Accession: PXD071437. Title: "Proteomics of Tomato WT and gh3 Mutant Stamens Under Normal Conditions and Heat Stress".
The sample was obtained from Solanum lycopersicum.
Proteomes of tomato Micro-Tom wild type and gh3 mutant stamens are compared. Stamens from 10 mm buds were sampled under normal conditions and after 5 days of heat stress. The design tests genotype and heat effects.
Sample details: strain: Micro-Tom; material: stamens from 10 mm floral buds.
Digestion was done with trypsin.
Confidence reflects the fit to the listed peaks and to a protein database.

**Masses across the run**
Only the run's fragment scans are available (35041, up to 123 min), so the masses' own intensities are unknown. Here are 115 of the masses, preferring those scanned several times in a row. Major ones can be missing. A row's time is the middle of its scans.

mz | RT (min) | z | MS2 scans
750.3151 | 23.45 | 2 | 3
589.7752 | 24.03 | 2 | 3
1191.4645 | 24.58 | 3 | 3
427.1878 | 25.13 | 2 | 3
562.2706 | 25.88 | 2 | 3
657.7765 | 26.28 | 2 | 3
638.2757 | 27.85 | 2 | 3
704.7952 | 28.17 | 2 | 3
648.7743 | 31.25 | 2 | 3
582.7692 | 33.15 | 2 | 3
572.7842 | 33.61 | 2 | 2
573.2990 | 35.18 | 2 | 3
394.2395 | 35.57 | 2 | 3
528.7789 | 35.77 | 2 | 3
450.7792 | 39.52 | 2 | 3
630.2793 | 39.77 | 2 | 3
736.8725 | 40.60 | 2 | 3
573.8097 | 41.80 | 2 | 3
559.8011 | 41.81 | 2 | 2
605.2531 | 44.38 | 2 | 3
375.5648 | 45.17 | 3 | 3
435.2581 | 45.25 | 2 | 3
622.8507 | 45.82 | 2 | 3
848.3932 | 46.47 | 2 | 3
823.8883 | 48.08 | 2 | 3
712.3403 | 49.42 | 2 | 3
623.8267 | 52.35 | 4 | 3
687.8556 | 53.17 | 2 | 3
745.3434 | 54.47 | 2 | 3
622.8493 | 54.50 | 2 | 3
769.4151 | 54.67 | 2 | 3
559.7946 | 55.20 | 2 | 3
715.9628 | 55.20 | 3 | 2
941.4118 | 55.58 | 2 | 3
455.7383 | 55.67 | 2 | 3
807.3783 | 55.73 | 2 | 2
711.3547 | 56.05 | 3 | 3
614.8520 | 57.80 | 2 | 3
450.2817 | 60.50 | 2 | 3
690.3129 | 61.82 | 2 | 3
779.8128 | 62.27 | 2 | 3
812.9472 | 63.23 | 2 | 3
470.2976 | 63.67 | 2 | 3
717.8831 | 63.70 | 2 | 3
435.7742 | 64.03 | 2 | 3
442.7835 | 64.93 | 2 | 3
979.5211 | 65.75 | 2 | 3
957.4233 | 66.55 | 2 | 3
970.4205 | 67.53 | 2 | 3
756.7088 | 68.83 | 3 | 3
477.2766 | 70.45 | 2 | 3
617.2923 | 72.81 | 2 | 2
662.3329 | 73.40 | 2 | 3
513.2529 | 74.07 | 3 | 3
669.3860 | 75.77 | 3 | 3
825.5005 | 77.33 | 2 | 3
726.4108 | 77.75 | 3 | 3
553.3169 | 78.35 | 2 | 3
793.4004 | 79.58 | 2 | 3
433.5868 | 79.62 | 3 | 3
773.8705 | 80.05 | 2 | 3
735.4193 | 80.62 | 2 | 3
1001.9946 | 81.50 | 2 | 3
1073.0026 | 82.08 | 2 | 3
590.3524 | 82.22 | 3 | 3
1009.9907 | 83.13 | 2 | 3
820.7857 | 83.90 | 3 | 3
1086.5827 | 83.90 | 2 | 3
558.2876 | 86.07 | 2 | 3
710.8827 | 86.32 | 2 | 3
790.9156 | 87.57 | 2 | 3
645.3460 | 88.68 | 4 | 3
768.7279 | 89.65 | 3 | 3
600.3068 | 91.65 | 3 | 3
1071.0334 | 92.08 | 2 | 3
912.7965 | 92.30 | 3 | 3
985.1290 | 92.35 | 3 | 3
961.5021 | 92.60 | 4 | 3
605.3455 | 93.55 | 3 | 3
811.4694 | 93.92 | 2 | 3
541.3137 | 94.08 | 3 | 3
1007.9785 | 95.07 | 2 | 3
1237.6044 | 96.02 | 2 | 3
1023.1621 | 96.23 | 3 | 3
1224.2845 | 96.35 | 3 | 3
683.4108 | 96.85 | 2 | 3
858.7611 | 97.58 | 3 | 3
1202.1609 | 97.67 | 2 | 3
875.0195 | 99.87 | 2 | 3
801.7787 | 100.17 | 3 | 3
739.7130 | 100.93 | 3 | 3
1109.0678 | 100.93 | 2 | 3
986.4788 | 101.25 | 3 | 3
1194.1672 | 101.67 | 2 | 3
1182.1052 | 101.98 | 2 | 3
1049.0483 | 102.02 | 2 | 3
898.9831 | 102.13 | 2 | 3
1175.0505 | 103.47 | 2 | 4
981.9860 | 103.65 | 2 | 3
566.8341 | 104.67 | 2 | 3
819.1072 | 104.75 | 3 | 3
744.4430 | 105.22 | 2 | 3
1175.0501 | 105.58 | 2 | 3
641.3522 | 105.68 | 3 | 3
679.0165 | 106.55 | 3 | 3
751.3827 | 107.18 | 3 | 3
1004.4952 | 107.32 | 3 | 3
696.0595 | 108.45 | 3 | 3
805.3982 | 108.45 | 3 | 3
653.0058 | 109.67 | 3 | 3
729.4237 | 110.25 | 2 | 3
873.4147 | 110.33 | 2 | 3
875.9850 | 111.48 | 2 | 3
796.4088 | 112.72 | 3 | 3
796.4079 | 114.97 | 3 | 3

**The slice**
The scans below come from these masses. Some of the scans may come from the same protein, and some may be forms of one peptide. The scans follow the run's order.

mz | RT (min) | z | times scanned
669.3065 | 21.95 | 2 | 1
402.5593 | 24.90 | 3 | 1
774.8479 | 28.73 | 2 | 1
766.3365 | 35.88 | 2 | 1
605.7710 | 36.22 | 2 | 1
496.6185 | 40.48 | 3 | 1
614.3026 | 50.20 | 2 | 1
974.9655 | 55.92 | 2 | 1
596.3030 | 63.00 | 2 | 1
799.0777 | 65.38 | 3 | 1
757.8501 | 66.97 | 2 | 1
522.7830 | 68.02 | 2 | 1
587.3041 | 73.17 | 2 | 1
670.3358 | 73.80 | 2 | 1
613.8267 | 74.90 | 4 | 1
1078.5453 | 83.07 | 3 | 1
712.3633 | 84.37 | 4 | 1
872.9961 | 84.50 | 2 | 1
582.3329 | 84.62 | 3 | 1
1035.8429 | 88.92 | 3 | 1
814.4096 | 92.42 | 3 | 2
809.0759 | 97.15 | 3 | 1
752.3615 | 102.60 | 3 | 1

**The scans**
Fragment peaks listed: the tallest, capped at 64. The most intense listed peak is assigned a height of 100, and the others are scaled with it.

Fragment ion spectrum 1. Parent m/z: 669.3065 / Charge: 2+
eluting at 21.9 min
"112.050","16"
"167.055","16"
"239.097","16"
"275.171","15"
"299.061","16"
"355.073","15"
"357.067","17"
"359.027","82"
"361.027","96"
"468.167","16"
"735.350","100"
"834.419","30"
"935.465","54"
Sequences that fit:
1. EGSETVTETEQK - 90%
Fragment annotation: 275.171: y2, 735.350: y6, 834.419: y7, 935.465: y8

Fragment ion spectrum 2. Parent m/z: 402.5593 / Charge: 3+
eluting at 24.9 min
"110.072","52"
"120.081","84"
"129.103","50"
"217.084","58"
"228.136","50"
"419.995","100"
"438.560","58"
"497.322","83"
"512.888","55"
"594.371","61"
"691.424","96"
Sequences that fit:
1. TDVQAPPPRPK - 90%
Fragment annotation: 497.322: y4, 594.371: y5, 691.424: y6, 217.084: b2, 129.103: y1-H2O

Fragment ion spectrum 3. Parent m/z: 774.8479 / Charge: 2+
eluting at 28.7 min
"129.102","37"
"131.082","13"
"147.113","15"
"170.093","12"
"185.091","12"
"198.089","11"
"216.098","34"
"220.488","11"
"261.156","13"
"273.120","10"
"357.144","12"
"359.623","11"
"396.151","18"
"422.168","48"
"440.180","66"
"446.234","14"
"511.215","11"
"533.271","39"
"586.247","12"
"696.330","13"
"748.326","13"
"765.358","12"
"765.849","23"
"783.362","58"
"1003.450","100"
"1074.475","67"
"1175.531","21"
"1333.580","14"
Sequences that fit:
1. QSGTTAGYSYSNANK - 99%
Fragment annotation: 147.113: y1, 261.156: y2, 446.234: y4, 533.271: y5, 696.330: y6, 783.362: y7, 1003.450: y9, 1074.475: y10, 1175.531: y11, 1333.580: y13, 216.098: b2, 273.120: b3, 129.102: y1-H2O, 765.358: y7-H2O, 198.089: b2-H2O, 357.144: b4-NH3, 586.247: b7-NH3, 748.326: b8-H2O, 765.849: precursor-H2O 2+

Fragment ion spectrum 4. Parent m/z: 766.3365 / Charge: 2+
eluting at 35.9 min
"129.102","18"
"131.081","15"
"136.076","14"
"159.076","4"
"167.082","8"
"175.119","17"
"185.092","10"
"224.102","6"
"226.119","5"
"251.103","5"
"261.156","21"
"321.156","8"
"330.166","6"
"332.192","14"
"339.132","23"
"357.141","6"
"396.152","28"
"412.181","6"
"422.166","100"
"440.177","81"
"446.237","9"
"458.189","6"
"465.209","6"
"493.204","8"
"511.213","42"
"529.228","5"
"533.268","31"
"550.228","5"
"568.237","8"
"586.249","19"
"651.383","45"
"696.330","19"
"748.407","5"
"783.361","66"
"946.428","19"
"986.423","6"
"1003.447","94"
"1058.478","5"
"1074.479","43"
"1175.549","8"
Compared with scan 3, this peptide measures about 17.02 Da lighter. Recurring here: that scan's y2, y4, y5, y6, y7, y9, y10 and y11.
Sequences that fit:
1. (pyro)-QSGTTAGYSYSNANK - 99%
Fragment annotation: 261.156: y2, 332.192: y3, 446.237: y4, 533.268: y5, 696.330: y6, 783.361: y7, 946.428: y8, 1003.447: y9, 1074.479: y10, 1175.549: y11, 357.141: b4, 458.189: b5, 529.228: b6, 586.249: b7, 129.102: y1-H2O, 465.209: y8-NH3 2+, 986.423: y9-NH3, 339.132: b4-H2O, 440.177: b5-H2O, 511.213: b6-H2O, 568.237: b7-H2O, 131.081: internal-GT-CO, 159.076: internal-GT, 251.103: internal-YS, 136.076: imm Y

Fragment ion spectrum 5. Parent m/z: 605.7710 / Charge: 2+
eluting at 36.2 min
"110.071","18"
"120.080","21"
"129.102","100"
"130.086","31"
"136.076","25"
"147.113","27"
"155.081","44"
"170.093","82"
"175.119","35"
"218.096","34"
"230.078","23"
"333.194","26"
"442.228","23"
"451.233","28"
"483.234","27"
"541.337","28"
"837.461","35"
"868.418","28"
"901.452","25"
Sequences that fit: unknown

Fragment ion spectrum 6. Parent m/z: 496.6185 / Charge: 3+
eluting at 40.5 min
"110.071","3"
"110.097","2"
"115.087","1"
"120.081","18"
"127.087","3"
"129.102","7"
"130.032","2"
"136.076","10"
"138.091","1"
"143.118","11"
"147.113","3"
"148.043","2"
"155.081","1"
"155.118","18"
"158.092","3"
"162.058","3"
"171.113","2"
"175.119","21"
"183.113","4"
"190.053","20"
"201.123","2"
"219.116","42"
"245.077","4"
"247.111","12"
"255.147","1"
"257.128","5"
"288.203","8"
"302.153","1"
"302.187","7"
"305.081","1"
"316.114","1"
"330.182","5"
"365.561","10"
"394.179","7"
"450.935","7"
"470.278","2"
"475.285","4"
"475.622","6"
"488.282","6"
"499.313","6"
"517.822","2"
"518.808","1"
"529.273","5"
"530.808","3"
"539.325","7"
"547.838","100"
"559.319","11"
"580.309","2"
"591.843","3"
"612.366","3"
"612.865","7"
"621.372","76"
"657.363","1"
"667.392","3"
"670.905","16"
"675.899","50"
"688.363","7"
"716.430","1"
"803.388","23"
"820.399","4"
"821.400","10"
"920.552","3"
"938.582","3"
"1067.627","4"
Sequences that fit:
1. M(ox)VFPGLK(me3)KPQER - 75%
2. M(ox)VFPGLKK(me3)PQER - 15%
Fragment annotation for the first candidate: 175.119: y1, 529.273: y4, 657.363: y5, 499.313: y8 2+, 547.838: y9 2+, 365.561: y9 3+, 621.372: y10 2+, 670.905: y11 2+, 247.111: b2, 394.179: b3, 158.092: y1-NH3, 539.325: y9-NH3 2+, 612.366: y10-H2O 2+, 612.865: y10-NH3 2+, 183.113: b2-CH4SO, 330.182: b3-CH4SO, 219.116: a2, 475.285: precursor-CH4SO 3+, 127.087: internal-PG-CO, 143.118: internal-GL-CO, 155.081: internal-PG, 171.113: internal-GL, 120.081: imm F, 475.622: precursor-CH4SO 3+ iso1

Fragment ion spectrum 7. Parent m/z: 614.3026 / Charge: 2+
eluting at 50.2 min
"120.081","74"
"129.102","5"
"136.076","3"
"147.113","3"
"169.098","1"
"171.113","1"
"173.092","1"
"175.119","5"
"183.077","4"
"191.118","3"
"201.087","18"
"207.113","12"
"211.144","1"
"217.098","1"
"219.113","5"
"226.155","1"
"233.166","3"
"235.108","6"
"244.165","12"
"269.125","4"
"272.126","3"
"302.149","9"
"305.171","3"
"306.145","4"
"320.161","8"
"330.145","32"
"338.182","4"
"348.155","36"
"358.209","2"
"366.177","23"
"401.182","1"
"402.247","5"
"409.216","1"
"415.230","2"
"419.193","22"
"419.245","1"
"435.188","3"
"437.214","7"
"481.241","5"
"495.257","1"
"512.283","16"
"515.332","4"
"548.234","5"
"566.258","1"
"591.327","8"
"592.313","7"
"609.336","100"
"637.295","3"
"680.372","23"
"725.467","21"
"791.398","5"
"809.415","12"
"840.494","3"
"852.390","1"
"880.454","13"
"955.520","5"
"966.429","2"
Sequences that fit:
1. (ac)-ASFAEAPPGNPK - 99%
Fragment annotation: 147.113: y1, 244.165: y2, 358.209: y3, 415.230: y4, 512.283: y5, 609.336: y6, 305.171: y6 2+, 680.372: y7, 809.415: y8, 880.454: y9, 201.087: b2, 348.155: b3, 419.193: b4, 548.234: b5, 129.102: y1-H2O, 226.155: y2-H2O, 495.257: y5-NH3, 592.313: y6-NH3, 791.398: y8-H2O, 183.077: b2-H2O, 330.145: b3-H2O, 401.182: b4-H2O, 852.390: b9-H2O, 966.429: b10-H2O, 173.092: a2, 320.161: a3, 169.098: internal-AP, 191.118: internal-FA-CO, 207.113: internal-SF-CO, 217.098: internal-SF-H2O, 219.113: internal-FA, 235.108: internal-SF, 269.125: internal-PGN, 272.126: internal-AEA, 306.145: internal-SFA, 366.177: internal-PPGN, 435.188: internal-SFAE, 120.081: imm F

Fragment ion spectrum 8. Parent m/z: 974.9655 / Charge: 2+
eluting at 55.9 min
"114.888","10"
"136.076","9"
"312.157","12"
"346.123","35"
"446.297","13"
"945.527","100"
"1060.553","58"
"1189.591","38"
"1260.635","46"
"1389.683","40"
Sequences that fit:
1. ISEETEAEDPVTSDSVLK - 90%
Fragment annotation: 446.297: y4, 945.527: y9, 1060.553: y10, 1189.591: y11, 1260.635: y12, 1389.683: y13, 312.157: b3-H2O, 346.123: internal-SEE

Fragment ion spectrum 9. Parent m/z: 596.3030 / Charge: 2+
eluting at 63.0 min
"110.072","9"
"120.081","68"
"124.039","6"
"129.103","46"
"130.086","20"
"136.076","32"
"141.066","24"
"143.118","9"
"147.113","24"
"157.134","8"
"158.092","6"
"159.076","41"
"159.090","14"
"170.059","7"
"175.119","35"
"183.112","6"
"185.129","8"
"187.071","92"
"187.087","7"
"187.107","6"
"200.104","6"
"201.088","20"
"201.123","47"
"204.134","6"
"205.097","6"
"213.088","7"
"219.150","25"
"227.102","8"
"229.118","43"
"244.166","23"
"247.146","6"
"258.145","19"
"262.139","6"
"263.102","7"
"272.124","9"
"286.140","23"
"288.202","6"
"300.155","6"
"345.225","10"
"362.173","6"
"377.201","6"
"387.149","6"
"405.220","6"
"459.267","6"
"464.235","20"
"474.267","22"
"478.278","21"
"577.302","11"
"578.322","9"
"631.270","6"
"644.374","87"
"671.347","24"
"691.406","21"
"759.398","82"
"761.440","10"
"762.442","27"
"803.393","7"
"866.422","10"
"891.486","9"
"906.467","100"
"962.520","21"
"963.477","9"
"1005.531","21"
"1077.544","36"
Sequences that fit:
1. GEVFDGIEAVR - 99%
Fragment annotation: 175.119: y1, 345.225: y3, 474.267: y4, 644.374: y6, 759.398: y7, 906.467: y8, 1005.531: y9, 187.071: b2, 286.140: b3, 158.092: y1-NH3, 159.076: a2, 258.145: a3, 201.088: internal-EA, 219.150: internal-VF-CO, 247.146: internal-VF, 263.102: internal-FD, 362.173: internal-VFD, 120.081: imm F
Probably co-isolated: IDAEALLSTEK [z=2] - 147.113: y1, 229.118: b2, 300.155: b3, 377.201: y3, 464.235: y4, 761.440: y7

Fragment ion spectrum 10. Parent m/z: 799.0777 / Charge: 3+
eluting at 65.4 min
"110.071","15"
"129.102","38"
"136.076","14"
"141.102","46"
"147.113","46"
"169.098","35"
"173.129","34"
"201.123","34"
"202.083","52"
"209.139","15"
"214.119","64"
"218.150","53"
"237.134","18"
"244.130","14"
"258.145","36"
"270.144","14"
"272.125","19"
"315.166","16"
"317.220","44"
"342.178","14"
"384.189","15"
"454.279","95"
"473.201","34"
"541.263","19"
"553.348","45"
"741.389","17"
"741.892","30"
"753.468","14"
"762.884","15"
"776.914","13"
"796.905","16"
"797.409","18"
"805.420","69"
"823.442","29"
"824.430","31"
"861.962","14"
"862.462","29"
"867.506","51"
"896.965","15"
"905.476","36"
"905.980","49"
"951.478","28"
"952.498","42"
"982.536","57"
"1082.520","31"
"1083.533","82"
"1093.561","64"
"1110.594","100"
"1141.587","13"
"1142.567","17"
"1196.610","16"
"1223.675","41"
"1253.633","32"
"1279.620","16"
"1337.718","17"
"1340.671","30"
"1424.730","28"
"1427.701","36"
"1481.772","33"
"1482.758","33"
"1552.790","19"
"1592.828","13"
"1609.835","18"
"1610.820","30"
Sequences that fit:
1. GDVNSISIGAGSNIQDNSLVHVAK - 99%
Fragment annotation: 147.113: y1, 218.150: y2, 317.220: y3, 454.279: y4, 553.348: y5, 753.468: y7, 867.506: y8, 982.536: y9, 1110.594: y10, 1223.675: y11, 1337.718: y12, 1481.772: y14, 741.389: y14 2+, 776.914: y15 2+, 1609.835: y16, 805.420: y16 2+, 861.962: y17 2+, 905.476: y18 2+, 272.125: b3, 473.201: b5, 129.102: y1-H2O, 201.123: y2-NH3, 1093.561: y10-NH3, 796.905: y16-NH3 2+, 896.965: y18-NH3 2+, 244.130: a3, 202.083: internal-NS, 209.139: internal-VH-CO, 214.119: internal-VN, 237.134: internal-VH, 258.145: internal-SIG, 315.166: internal-NSI, 110.071: imm H, 797.409: y16-NH3 2+ iso1, 905.980: y18 2+ iso1

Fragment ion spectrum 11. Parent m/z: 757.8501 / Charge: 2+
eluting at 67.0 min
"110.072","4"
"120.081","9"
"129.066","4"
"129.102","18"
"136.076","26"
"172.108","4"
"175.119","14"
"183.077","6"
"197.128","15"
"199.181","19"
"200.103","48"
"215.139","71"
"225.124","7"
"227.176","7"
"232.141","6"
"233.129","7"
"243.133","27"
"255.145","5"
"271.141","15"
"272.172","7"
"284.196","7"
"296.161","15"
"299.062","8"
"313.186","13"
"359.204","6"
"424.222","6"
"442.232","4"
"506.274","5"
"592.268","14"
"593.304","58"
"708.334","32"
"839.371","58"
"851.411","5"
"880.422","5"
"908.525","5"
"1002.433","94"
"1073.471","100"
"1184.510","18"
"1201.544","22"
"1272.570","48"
Sequences that fit:
1. EIAQAYMDSFSPR - 99%
Fragment annotation: 175.119: y1, 272.172: y2, 359.204: y3, 506.274: y4, 593.304: y5, 708.334: y6, 839.371: y7, 1002.433: y8, 1073.471: y9, 1201.544: y10, 1272.570: y11, 243.133: b2, 442.232: b4, 255.145: y2-NH3, 1184.510: y10-NH3, 592.268: y10-H2O 2+, 225.124: b2-H2O, 296.161: b3-H2O, 424.222: b4-H2O, 215.139: a2, 172.108: internal-AQ-CO, 200.103: internal-AQ, 271.141: internal-AQA, 313.186: internal-IAQ, 120.081: imm F, 136.076: imm Y

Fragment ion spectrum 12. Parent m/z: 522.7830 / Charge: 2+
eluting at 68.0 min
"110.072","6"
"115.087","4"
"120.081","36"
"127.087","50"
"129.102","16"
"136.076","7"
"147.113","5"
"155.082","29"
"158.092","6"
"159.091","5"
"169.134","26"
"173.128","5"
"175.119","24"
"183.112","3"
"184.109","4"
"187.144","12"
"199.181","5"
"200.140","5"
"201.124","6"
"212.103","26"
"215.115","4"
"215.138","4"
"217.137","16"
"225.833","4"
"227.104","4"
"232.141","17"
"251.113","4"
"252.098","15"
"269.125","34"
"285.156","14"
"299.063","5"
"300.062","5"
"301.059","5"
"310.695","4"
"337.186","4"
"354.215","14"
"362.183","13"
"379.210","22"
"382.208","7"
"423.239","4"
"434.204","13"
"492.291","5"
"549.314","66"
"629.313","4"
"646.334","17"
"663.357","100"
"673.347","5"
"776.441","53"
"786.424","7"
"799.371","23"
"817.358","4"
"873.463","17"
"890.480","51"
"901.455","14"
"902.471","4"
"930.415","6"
Sequences that fit:
1. GPNLNGLFGR - 99%
Fragment annotation: 175.119: y1, 232.141: y2, 379.210: y3, 492.291: y4, 549.314: y5, 663.357: y6, 776.441: y7, 890.480: y8, 155.082: b2, 269.125: b3, 382.208: b4, 158.092: y1-NH3, 215.115: y2-NH3, 362.183: y3-NH3, 646.334: y6-NH3, 873.463: y8-NH3, 251.113: b3-H2O, 252.098: b3-NH3, 127.087: a2, 354.215: a4, 184.109: internal-PN-CO, 212.103: internal-PN, 285.156: internal-LNG, 120.081: imm F

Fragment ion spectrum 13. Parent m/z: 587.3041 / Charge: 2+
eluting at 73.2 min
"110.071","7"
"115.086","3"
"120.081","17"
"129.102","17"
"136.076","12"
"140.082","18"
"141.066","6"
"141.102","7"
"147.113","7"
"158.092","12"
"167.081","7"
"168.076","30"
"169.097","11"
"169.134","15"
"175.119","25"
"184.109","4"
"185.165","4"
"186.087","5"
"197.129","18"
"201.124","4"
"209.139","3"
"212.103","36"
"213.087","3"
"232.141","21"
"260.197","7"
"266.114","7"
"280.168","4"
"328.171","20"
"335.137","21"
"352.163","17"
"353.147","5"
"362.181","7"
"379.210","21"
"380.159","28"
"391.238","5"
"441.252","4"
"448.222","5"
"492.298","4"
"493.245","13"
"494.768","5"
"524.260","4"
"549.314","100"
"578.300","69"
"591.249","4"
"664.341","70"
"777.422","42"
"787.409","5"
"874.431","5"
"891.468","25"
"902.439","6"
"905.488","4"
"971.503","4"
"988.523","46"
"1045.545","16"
Relative to scan 12, the neutral mass is about 129.04 Da heavier. Recurring here: scan 12's y1, y2, y3, y4 and y5.
Sequences that fit:
1. EGPNLNGLFGR - 90%
Fragment annotation: 175.119: y1, 232.141: y2, 379.210: y3, 492.298: y4, 549.314: y5, 158.092: y1-NH3, 362.181: y3-NH3, 266.114: b3-H2O, 380.159: b4-H2O, 493.245: b5-H2O, 578.300: precursor-H2O 2+, 120.081: imm F

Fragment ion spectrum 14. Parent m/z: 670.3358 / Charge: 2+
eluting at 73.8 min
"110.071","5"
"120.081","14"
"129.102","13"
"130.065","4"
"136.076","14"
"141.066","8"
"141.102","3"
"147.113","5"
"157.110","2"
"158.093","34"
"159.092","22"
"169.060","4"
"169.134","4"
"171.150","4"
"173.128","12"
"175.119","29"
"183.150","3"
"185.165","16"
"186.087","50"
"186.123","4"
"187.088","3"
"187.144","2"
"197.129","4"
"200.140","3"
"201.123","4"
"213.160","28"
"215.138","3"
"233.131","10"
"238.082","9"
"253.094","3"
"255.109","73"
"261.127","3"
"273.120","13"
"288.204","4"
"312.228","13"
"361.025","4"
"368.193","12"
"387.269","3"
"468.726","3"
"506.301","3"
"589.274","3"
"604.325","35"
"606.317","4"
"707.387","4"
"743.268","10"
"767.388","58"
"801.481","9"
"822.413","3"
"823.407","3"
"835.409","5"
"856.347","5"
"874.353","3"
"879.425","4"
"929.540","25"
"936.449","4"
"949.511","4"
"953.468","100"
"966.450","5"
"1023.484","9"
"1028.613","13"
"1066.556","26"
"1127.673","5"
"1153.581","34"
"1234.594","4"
Sequences that fit:
1. NASIWYGC(cam)VLR selected as M+1 - 99%
Fragment annotation: 175.119: y1, 288.204: y2, 387.269: y3, 604.325: y5, 767.388: y6, 953.468: y7, 1066.556: y8, 1153.581: y9, 186.087: b2, 273.120: b3, 157.110: y1-H2O, 936.449: y7-NH3, 468.726: y7-NH3 2+, 169.060: b2-NH3, 255.109: b3-H2O, 368.193: b4-H2O, 158.093: a2, 173.128: internal-SI-CO, 185.165: internal-VL-CO, 201.123: internal-SI, 213.160: internal-VL, 136.076: imm Y, 159.092: imm W

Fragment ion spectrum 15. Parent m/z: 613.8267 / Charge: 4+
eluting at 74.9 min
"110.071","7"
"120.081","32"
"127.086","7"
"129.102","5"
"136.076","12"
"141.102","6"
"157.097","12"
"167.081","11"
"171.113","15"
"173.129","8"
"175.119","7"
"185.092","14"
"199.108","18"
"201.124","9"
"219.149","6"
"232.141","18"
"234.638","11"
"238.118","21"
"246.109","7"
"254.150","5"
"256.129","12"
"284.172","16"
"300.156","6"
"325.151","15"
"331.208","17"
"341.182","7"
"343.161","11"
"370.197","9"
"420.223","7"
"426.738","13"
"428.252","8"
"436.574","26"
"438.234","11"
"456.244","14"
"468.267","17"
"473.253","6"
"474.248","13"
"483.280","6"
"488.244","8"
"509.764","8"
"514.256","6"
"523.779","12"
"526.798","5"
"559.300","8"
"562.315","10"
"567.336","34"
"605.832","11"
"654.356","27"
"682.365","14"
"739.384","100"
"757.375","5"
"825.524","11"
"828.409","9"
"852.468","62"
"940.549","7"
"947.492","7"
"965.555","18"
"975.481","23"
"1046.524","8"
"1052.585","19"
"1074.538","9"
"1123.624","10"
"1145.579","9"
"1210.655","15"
Sequences that fit:
1. TPTVDKDAFVAPSASLIGDVHVGR - 99%
Fragment annotation: 175.119: y1, 232.141: y2, 331.208: y3, 468.267: y4, 234.638: y4 2+, 567.336: y5, 284.172: y5 2+, 682.365: y6, 739.384: y7, 370.197: y7 2+, 852.468: y8, 426.738: y8 2+, 965.555: y9, 483.280: y9 2+, 1052.585: y10, 526.798: y10 2+, 1123.624: y11, 562.315: y11 2+, 1210.655: y12, 605.832: y12 2+, 654.356: y13 2+, 436.574: y13 3+, 199.108: b2, 300.156: b3, 514.256: b5, 757.375: b7, 828.409: b8, 975.481: b9, 488.244: b9 2+, 1074.538: b10, 1145.579: b11, 171.113: a2, 129.102: internal-VG-CO, 157.097: internal-VG, 167.081: internal-PS-H2O, 173.129: internal-TV-CO, 185.092: internal-PS, 201.124: internal-TV, 238.118: internal-APS-H2O, 246.109: internal-SAS, 256.129: internal-APS, 343.161: internal-PSAS, 456.244: internal-PSASL, 110.071: imm H, 120.081: imm F

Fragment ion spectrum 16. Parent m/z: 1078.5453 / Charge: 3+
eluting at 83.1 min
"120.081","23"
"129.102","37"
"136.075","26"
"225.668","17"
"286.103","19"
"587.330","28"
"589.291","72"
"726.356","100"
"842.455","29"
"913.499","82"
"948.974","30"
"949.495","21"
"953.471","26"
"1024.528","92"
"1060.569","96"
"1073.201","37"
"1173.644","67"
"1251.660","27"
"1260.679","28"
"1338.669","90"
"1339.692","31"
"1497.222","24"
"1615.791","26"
Sequences that fit:
1. KLTQEEIAFISESAANYSNLAQVHAGENAK - 90%
Fragment annotation: 589.291: y6, 726.356: y7, 953.471: y9, 1024.528: y10, 1251.660: y12, 1338.669: y13, 1615.791: y15, 842.455: b7, 913.499: b8, 1060.569: b9, 1173.644: b10, 587.330: b10 2+, 1260.679: b11, 129.102: y1-H2O, 120.081: imm F, 136.075: imm Y

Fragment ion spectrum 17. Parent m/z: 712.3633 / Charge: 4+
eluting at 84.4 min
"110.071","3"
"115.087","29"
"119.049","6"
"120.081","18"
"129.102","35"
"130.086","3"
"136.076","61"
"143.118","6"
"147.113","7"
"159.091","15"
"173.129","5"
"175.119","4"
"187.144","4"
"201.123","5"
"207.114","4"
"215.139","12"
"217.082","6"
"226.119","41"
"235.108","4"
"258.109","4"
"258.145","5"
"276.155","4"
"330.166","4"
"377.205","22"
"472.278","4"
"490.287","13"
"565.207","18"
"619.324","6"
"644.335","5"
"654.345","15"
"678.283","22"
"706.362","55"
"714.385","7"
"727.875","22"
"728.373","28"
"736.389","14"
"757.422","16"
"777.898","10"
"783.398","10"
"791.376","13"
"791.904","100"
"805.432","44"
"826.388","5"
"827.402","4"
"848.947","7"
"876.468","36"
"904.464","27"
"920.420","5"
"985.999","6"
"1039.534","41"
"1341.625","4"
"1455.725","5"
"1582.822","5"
Sequences that fit:
1. KLESWLIENHGFQPQYAVSELTEK - 99%
Fragment annotation: 147.113: y1, 276.155: y2, 377.205: y3, 490.287: y4, 619.324: y5, 706.362: y6, 805.432: y7, 876.468: y8, 1039.534: y9, 644.335: b5, 757.422: b6, 654.345: b11 2+, 727.875: b12 2+, 1582.822: b13, 791.904: b13 2+, 904.464: b15 2+, 985.999: b16 2+, 129.102: y1-H2O, 130.086: y1-NH3, 258.145: y2-H2O, 472.278: y4-H2O, 783.398: b13-NH3 2+, 187.144: internal-LT-CO, 207.114: internal-YA-CO, 215.139: internal-LT, 217.082: internal-ES, 226.119: internal-QP, 235.108: internal-YA, 330.166: internal-LES, 110.071: imm H, 120.081: imm F, 136.076: imm Y, 159.091: imm W, 728.373: b12 2+ iso1

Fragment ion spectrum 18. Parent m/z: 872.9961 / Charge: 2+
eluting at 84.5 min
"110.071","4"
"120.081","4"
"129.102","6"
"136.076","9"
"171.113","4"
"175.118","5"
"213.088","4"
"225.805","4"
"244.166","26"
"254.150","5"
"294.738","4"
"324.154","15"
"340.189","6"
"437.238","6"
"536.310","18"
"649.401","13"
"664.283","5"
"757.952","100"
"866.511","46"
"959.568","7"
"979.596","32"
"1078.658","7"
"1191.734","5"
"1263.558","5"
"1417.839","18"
Sequences that fit:
1. ETPPELVLPVNIQAPK - 90%
Fragment annotation: 244.166: y2, 866.511: y8, 979.596: y9, 1078.658: y10, 1417.839: y13, 757.952: y14 2+, 129.102: y1-H2O, 213.088: b2-H2O, 324.154: internal-PPE, 340.189: internal-PEL, 437.238: internal-PPEL, 536.310: internal-PPELV

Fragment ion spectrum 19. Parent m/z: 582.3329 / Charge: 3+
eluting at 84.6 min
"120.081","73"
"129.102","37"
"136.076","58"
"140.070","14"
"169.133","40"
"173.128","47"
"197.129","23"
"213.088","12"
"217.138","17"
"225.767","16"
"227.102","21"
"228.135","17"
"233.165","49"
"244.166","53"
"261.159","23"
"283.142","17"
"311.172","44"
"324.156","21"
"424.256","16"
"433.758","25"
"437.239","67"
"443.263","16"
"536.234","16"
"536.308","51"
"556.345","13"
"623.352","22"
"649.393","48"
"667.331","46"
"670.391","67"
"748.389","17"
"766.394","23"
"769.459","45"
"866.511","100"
Sequences that fit:
1. ETPPELVLPVNIQAPK - 99%
Fragment annotation: 244.166: y2, 443.263: y4, 556.345: y5, 670.391: y6, 769.459: y7, 866.511: y8, 433.758: y8 2+, 667.331: b6, 766.394: b7, 129.102: y1-H2O, 213.088: b2-H2O, 536.234: b5-H2O, 748.389: b7-H2O, 311.172: internal-PVN, 324.156: internal-PPE, 424.256: internal-LPVN, 437.239: internal-PPEL, 536.308: internal-PPELV, 623.352: internal-PVNIQA, 649.393: internal-PPELVL

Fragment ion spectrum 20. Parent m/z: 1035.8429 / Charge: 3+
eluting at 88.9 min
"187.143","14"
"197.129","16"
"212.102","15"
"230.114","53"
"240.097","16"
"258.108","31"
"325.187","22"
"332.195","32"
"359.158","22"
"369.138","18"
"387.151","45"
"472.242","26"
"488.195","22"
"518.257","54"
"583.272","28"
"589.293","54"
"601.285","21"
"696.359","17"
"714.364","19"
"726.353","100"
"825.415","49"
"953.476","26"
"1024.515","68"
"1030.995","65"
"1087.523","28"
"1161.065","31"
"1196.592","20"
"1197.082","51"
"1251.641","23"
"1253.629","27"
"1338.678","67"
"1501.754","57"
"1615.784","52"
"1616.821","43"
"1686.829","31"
Relative to scan 16, the neutral mass is about 128.11 Da lighter. The peaks in common include scan 16's y6, y7, y9, y10, y12, y13 and y15. Moved by the same mass: scan 16's b7 to 714.364 (b6 here).
Sequences that fit:
1. LTQEEIAFISESAANYSNLAQVHAGENAK - 99%
Fragment annotation: 332.195: y3, 518.257: y5, 589.293: y6, 726.353: y7, 825.415: y8, 953.476: y9, 1024.515: y10, 1251.641: y12, 1338.678: y13, 1501.754: y14, 1615.784: y15, 1686.829: y16, 1030.995: y20 2+, 1087.523: y21 2+, 1161.065: y22 2+, 1196.592: y23 2+, 472.242: b4, 601.285: b5, 714.364: b6, 197.129: b2-H2O, 325.187: b3-H2O, 583.272: b5-H2O, 696.359: b6-H2O, 187.143: a2, 212.102: internal-TQ-H2O, 230.114: internal-TQ, 240.097: internal-QE-H2O, 258.108: internal-QE, 359.158: internal-TQE, 387.151: internal-QEE, 488.195: internal-TQEE

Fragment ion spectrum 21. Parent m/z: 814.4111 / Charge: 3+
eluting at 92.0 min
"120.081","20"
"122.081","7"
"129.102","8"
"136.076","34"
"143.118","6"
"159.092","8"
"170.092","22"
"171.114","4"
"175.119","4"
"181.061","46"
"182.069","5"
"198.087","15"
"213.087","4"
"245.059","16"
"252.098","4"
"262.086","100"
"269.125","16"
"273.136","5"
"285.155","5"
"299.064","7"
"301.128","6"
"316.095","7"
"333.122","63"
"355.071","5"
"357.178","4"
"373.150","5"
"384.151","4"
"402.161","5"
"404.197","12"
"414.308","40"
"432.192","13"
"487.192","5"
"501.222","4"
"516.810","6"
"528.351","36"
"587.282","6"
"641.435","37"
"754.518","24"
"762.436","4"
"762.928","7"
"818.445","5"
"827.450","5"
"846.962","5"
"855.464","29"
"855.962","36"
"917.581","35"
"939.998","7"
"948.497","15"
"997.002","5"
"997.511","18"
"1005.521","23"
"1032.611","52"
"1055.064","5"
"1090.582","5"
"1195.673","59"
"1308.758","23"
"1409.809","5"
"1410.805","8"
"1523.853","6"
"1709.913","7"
Sequences that fit:
1. NM(ox)AVNWGENTLYDYLLNPK(me3)K - 85%
Fragment annotation: 414.308: y3, 528.351: y4, 641.435: y5, 754.518: y6, 917.581: y7, 1032.611: y8, 516.810: y8 2+, 1195.673: y9, 1308.758: y10, 1409.809: y11, 1523.853: y12, 762.436: y12 2+, 1709.913: y14, 855.464: y14 2+, 948.497: y15 2+, 1005.521: y16 2+, 1055.064: y17 2+, 1090.582: y18 2+, 262.086: b2, 333.122: b3, 432.192: b4, 129.102: y1-H2O, 818.445: y13-NH3 2+, 997.002: y16-NH3 2+, 198.087: b2-CH4SO, 245.059: b2-NH3, 269.125: b3-CH4SO, 316.095: b3-NH3, 404.197: a4, 143.118: internal-AV-CO, 171.114: internal-AV, 273.136: internal-NW-CO, 285.155: internal-AVN, 301.128: internal-NW, 373.150: internal-WGE, 402.161: internal-GENT, 487.192: internal-NWGE, 136.076: imm Y, 159.092: imm W, 855.962: y14 2+ iso1, 1410.805: y11 iso1

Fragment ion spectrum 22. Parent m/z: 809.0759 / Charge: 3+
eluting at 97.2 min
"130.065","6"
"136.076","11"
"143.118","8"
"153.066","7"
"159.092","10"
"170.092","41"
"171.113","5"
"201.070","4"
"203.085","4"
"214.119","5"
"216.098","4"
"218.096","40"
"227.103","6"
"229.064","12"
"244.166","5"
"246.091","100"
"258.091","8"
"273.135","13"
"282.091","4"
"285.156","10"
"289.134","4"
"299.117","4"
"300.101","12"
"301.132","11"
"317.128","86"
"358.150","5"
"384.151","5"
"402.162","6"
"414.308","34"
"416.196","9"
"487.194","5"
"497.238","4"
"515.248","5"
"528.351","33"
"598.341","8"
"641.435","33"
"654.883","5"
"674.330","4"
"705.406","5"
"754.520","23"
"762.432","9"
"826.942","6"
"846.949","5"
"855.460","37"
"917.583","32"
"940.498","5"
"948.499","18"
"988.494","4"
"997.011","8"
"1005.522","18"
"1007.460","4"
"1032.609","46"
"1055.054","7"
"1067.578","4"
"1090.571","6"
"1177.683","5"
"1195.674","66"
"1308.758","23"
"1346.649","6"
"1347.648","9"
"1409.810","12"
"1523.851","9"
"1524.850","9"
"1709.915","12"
Relative to scan 21, this peptide measures about 16.01 Da lighter. Shared peaks include scan 21's y12, y12 2+, y14, y14 2+, y15 2+, y16 2+, y17 2+ and y18 2+. Shifted by that mass: scan 21's b4 to 416.196.
Sequences that fit:
1. NMAVNWGENTLYDYLLNPK(me3)K - 85%
Fragment annotation: 414.308: y3, 528.351: y4, 641.435: y5, 754.520: y6, 917.583: y7, 1032.609: y8, 1195.674: y9, 598.341: y9 2+, 1308.758: y10, 654.883: y10 2+, 1409.810: y11, 705.406: y11 2+, 1523.851: y12, 762.432: y12 2+, 826.942: y13 2+, 1709.915: y14, 855.460: y14 2+, 948.499: y15 2+, 1005.522: y16 2+, 1055.054: y17 2+, 1090.571: y18 2+, 246.091: b2, 317.128: b3, 416.196: b4, 846.949: y14-NH3 2+, 997.011: y16-NH3 2+, 229.064: b2-NH3, 299.117: b3-H2O, 300.101: b3-NH3, 218.096: a2, 289.134: a3, 143.118: internal-AV-CO, 171.113: internal-AV, 203.085: internal-MA, 214.119: internal-VN, 216.098: internal-NT, 273.135: internal-NW-CO, 285.156: internal-AVN, 301.132: internal-NW, 358.150: internal-NWG, 402.162: internal-GENT, 487.194: internal-NWGE, 136.076: imm Y, 159.092: imm W, 1524.850: y12 iso1

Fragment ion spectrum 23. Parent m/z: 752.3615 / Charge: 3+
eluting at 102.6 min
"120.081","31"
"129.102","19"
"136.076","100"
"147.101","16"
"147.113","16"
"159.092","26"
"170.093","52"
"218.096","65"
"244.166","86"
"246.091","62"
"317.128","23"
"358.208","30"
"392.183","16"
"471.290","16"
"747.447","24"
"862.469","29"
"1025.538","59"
Relative to scan 22, this peptide measures about 170.14 Da lighter. Shared peaks include scan 22's b2 and b3. Shifted by that mass: scan 22's y3 to 244.166 (y2 here), y4 to 358.208 (y3 here), y5 to 471.290 (y4 here), y7 to 747.447 (y6 here), y8 to 862.469 (y7 here).
Sequences that fit:
1. NMAVNWGENTLYDYLLNPK - 99%
Fragment annotation: 147.113: y1, 244.166: y2, 358.208: y3, 471.290: y4, 747.447: y6, 862.469: y7, 1025.538: y8, 246.091: b2, 317.128: b3, 129.102: y1-H2O, 218.096: a2, 392.183: internal-LYD, 136.076: imm Y, 159.092: imm W

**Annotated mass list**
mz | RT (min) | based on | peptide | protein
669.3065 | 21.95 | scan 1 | EGSETVTETEQK | C3H1-type domain-containing protein (A0A3Q7J096)
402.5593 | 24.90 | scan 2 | TDVQAPPPRPK | Delta(24)-sterol reductase (A0A3Q7EY91)
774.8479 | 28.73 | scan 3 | QSGTTAGYSYSNANK | a variant or close relative of Cytochrome c (P00060)
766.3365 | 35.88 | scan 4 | (pyro)-QSGTTAGYSYSNANK | a variant or close relative of Cytochrome c (P00060)
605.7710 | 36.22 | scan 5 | not assigned | -
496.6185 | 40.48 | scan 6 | M(ox)VFPGLK(me3)KPQER (site uncertain) | Cytochrome c (P00060)
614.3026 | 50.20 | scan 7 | (ac)-ASFAEAPPGNPK | a variant or close relative of Cytochrome c (P00060)
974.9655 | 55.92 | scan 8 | ISEETEAEDPVTSDSVLK | C3H1-type domain-containing protein (A0A3Q7J096)
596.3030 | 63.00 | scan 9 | GEVFDGIEAVR | Delta(24)-sterol reductase (A0A3Q7EY91)
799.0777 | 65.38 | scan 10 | GDVNSISIGAGSNIQDNSLVHVAK | Uncharacterized protein (A0A3Q7F0I9)
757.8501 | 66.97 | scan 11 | EIAQAYMDSFSPR | Delta(24)-sterol reductase (A0A3Q7EY91)
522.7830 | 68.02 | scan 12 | GPNLNGLFGR | Cytochrome c (P00060)
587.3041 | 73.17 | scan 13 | EGPNLNGLFGR | Cytochrome c (P00060)
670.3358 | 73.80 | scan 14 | NASIWYGC(cam)VLR selected as M+1 | Uncharacterized protein (A0A3Q7F0I9)
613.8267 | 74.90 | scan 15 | TPTVDKDAFVAPSASLIGDVHVGR | Uncharacterized protein (A0A3Q7F0I9)
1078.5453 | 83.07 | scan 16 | KLTQEEIAFISESAANYSNLAQVHAGENAK | Uncharacterized protein (A0A3Q7F0I9)
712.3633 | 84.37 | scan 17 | KLESWLIENHGFQPQYAVSELTEK | Delta(24)-sterol reductase (A0A3Q7EY91)
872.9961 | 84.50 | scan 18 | ETPPELVLPVNIQAPK | Uncharacterized protein (A0A3Q7F0I9)
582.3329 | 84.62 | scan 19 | ETPPELVLPVNIQAPK | Uncharacterized protein (A0A3Q7F0I9)
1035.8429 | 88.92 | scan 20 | LTQEEIAFISESAANYSNLAQVHAGENAK | Uncharacterized protein (A0A3Q7F0I9)
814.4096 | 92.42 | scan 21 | NM(ox)AVNWGENTLYDYLLNPK(me3)K | Cytochrome c (P00060)
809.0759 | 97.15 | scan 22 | NMAVNWGENTLYDYLLNPK(me3)K | Cytochrome c (P00060)
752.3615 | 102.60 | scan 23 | NMAVNWGENTLYDYLLNPK | Cytochrome c (P00060)

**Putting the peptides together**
- Scans 1 and 8: 2 peptides of C3H1-type domain-containing protein (LOC101256158, A0A3Q7J096). These scans cover residues 92-103 and 304-321 of its 921 residues.
- Scans 2, 9, 11 and 17: 4 peptides of Delta(24)-sterol reductase (LOC543937, A0A3Q7EY91). These scans cover residues 59-69, 306-318 and 530-564 of its 625 residues.
- Scans 3, 4, 6, 7, 12, 13, 21, 22 and 23: 7 peptides of Cytochrome c (P00060) or of its close relatives.
- Scans 10, 14, 15, 16, 18, 19 and 20: 6 peptides of Uncharacterized protein (LOC101243858, A0A3Q7F0I9). These scans cover residues 52-110, 191-220 and 251-266 of its 268 residues.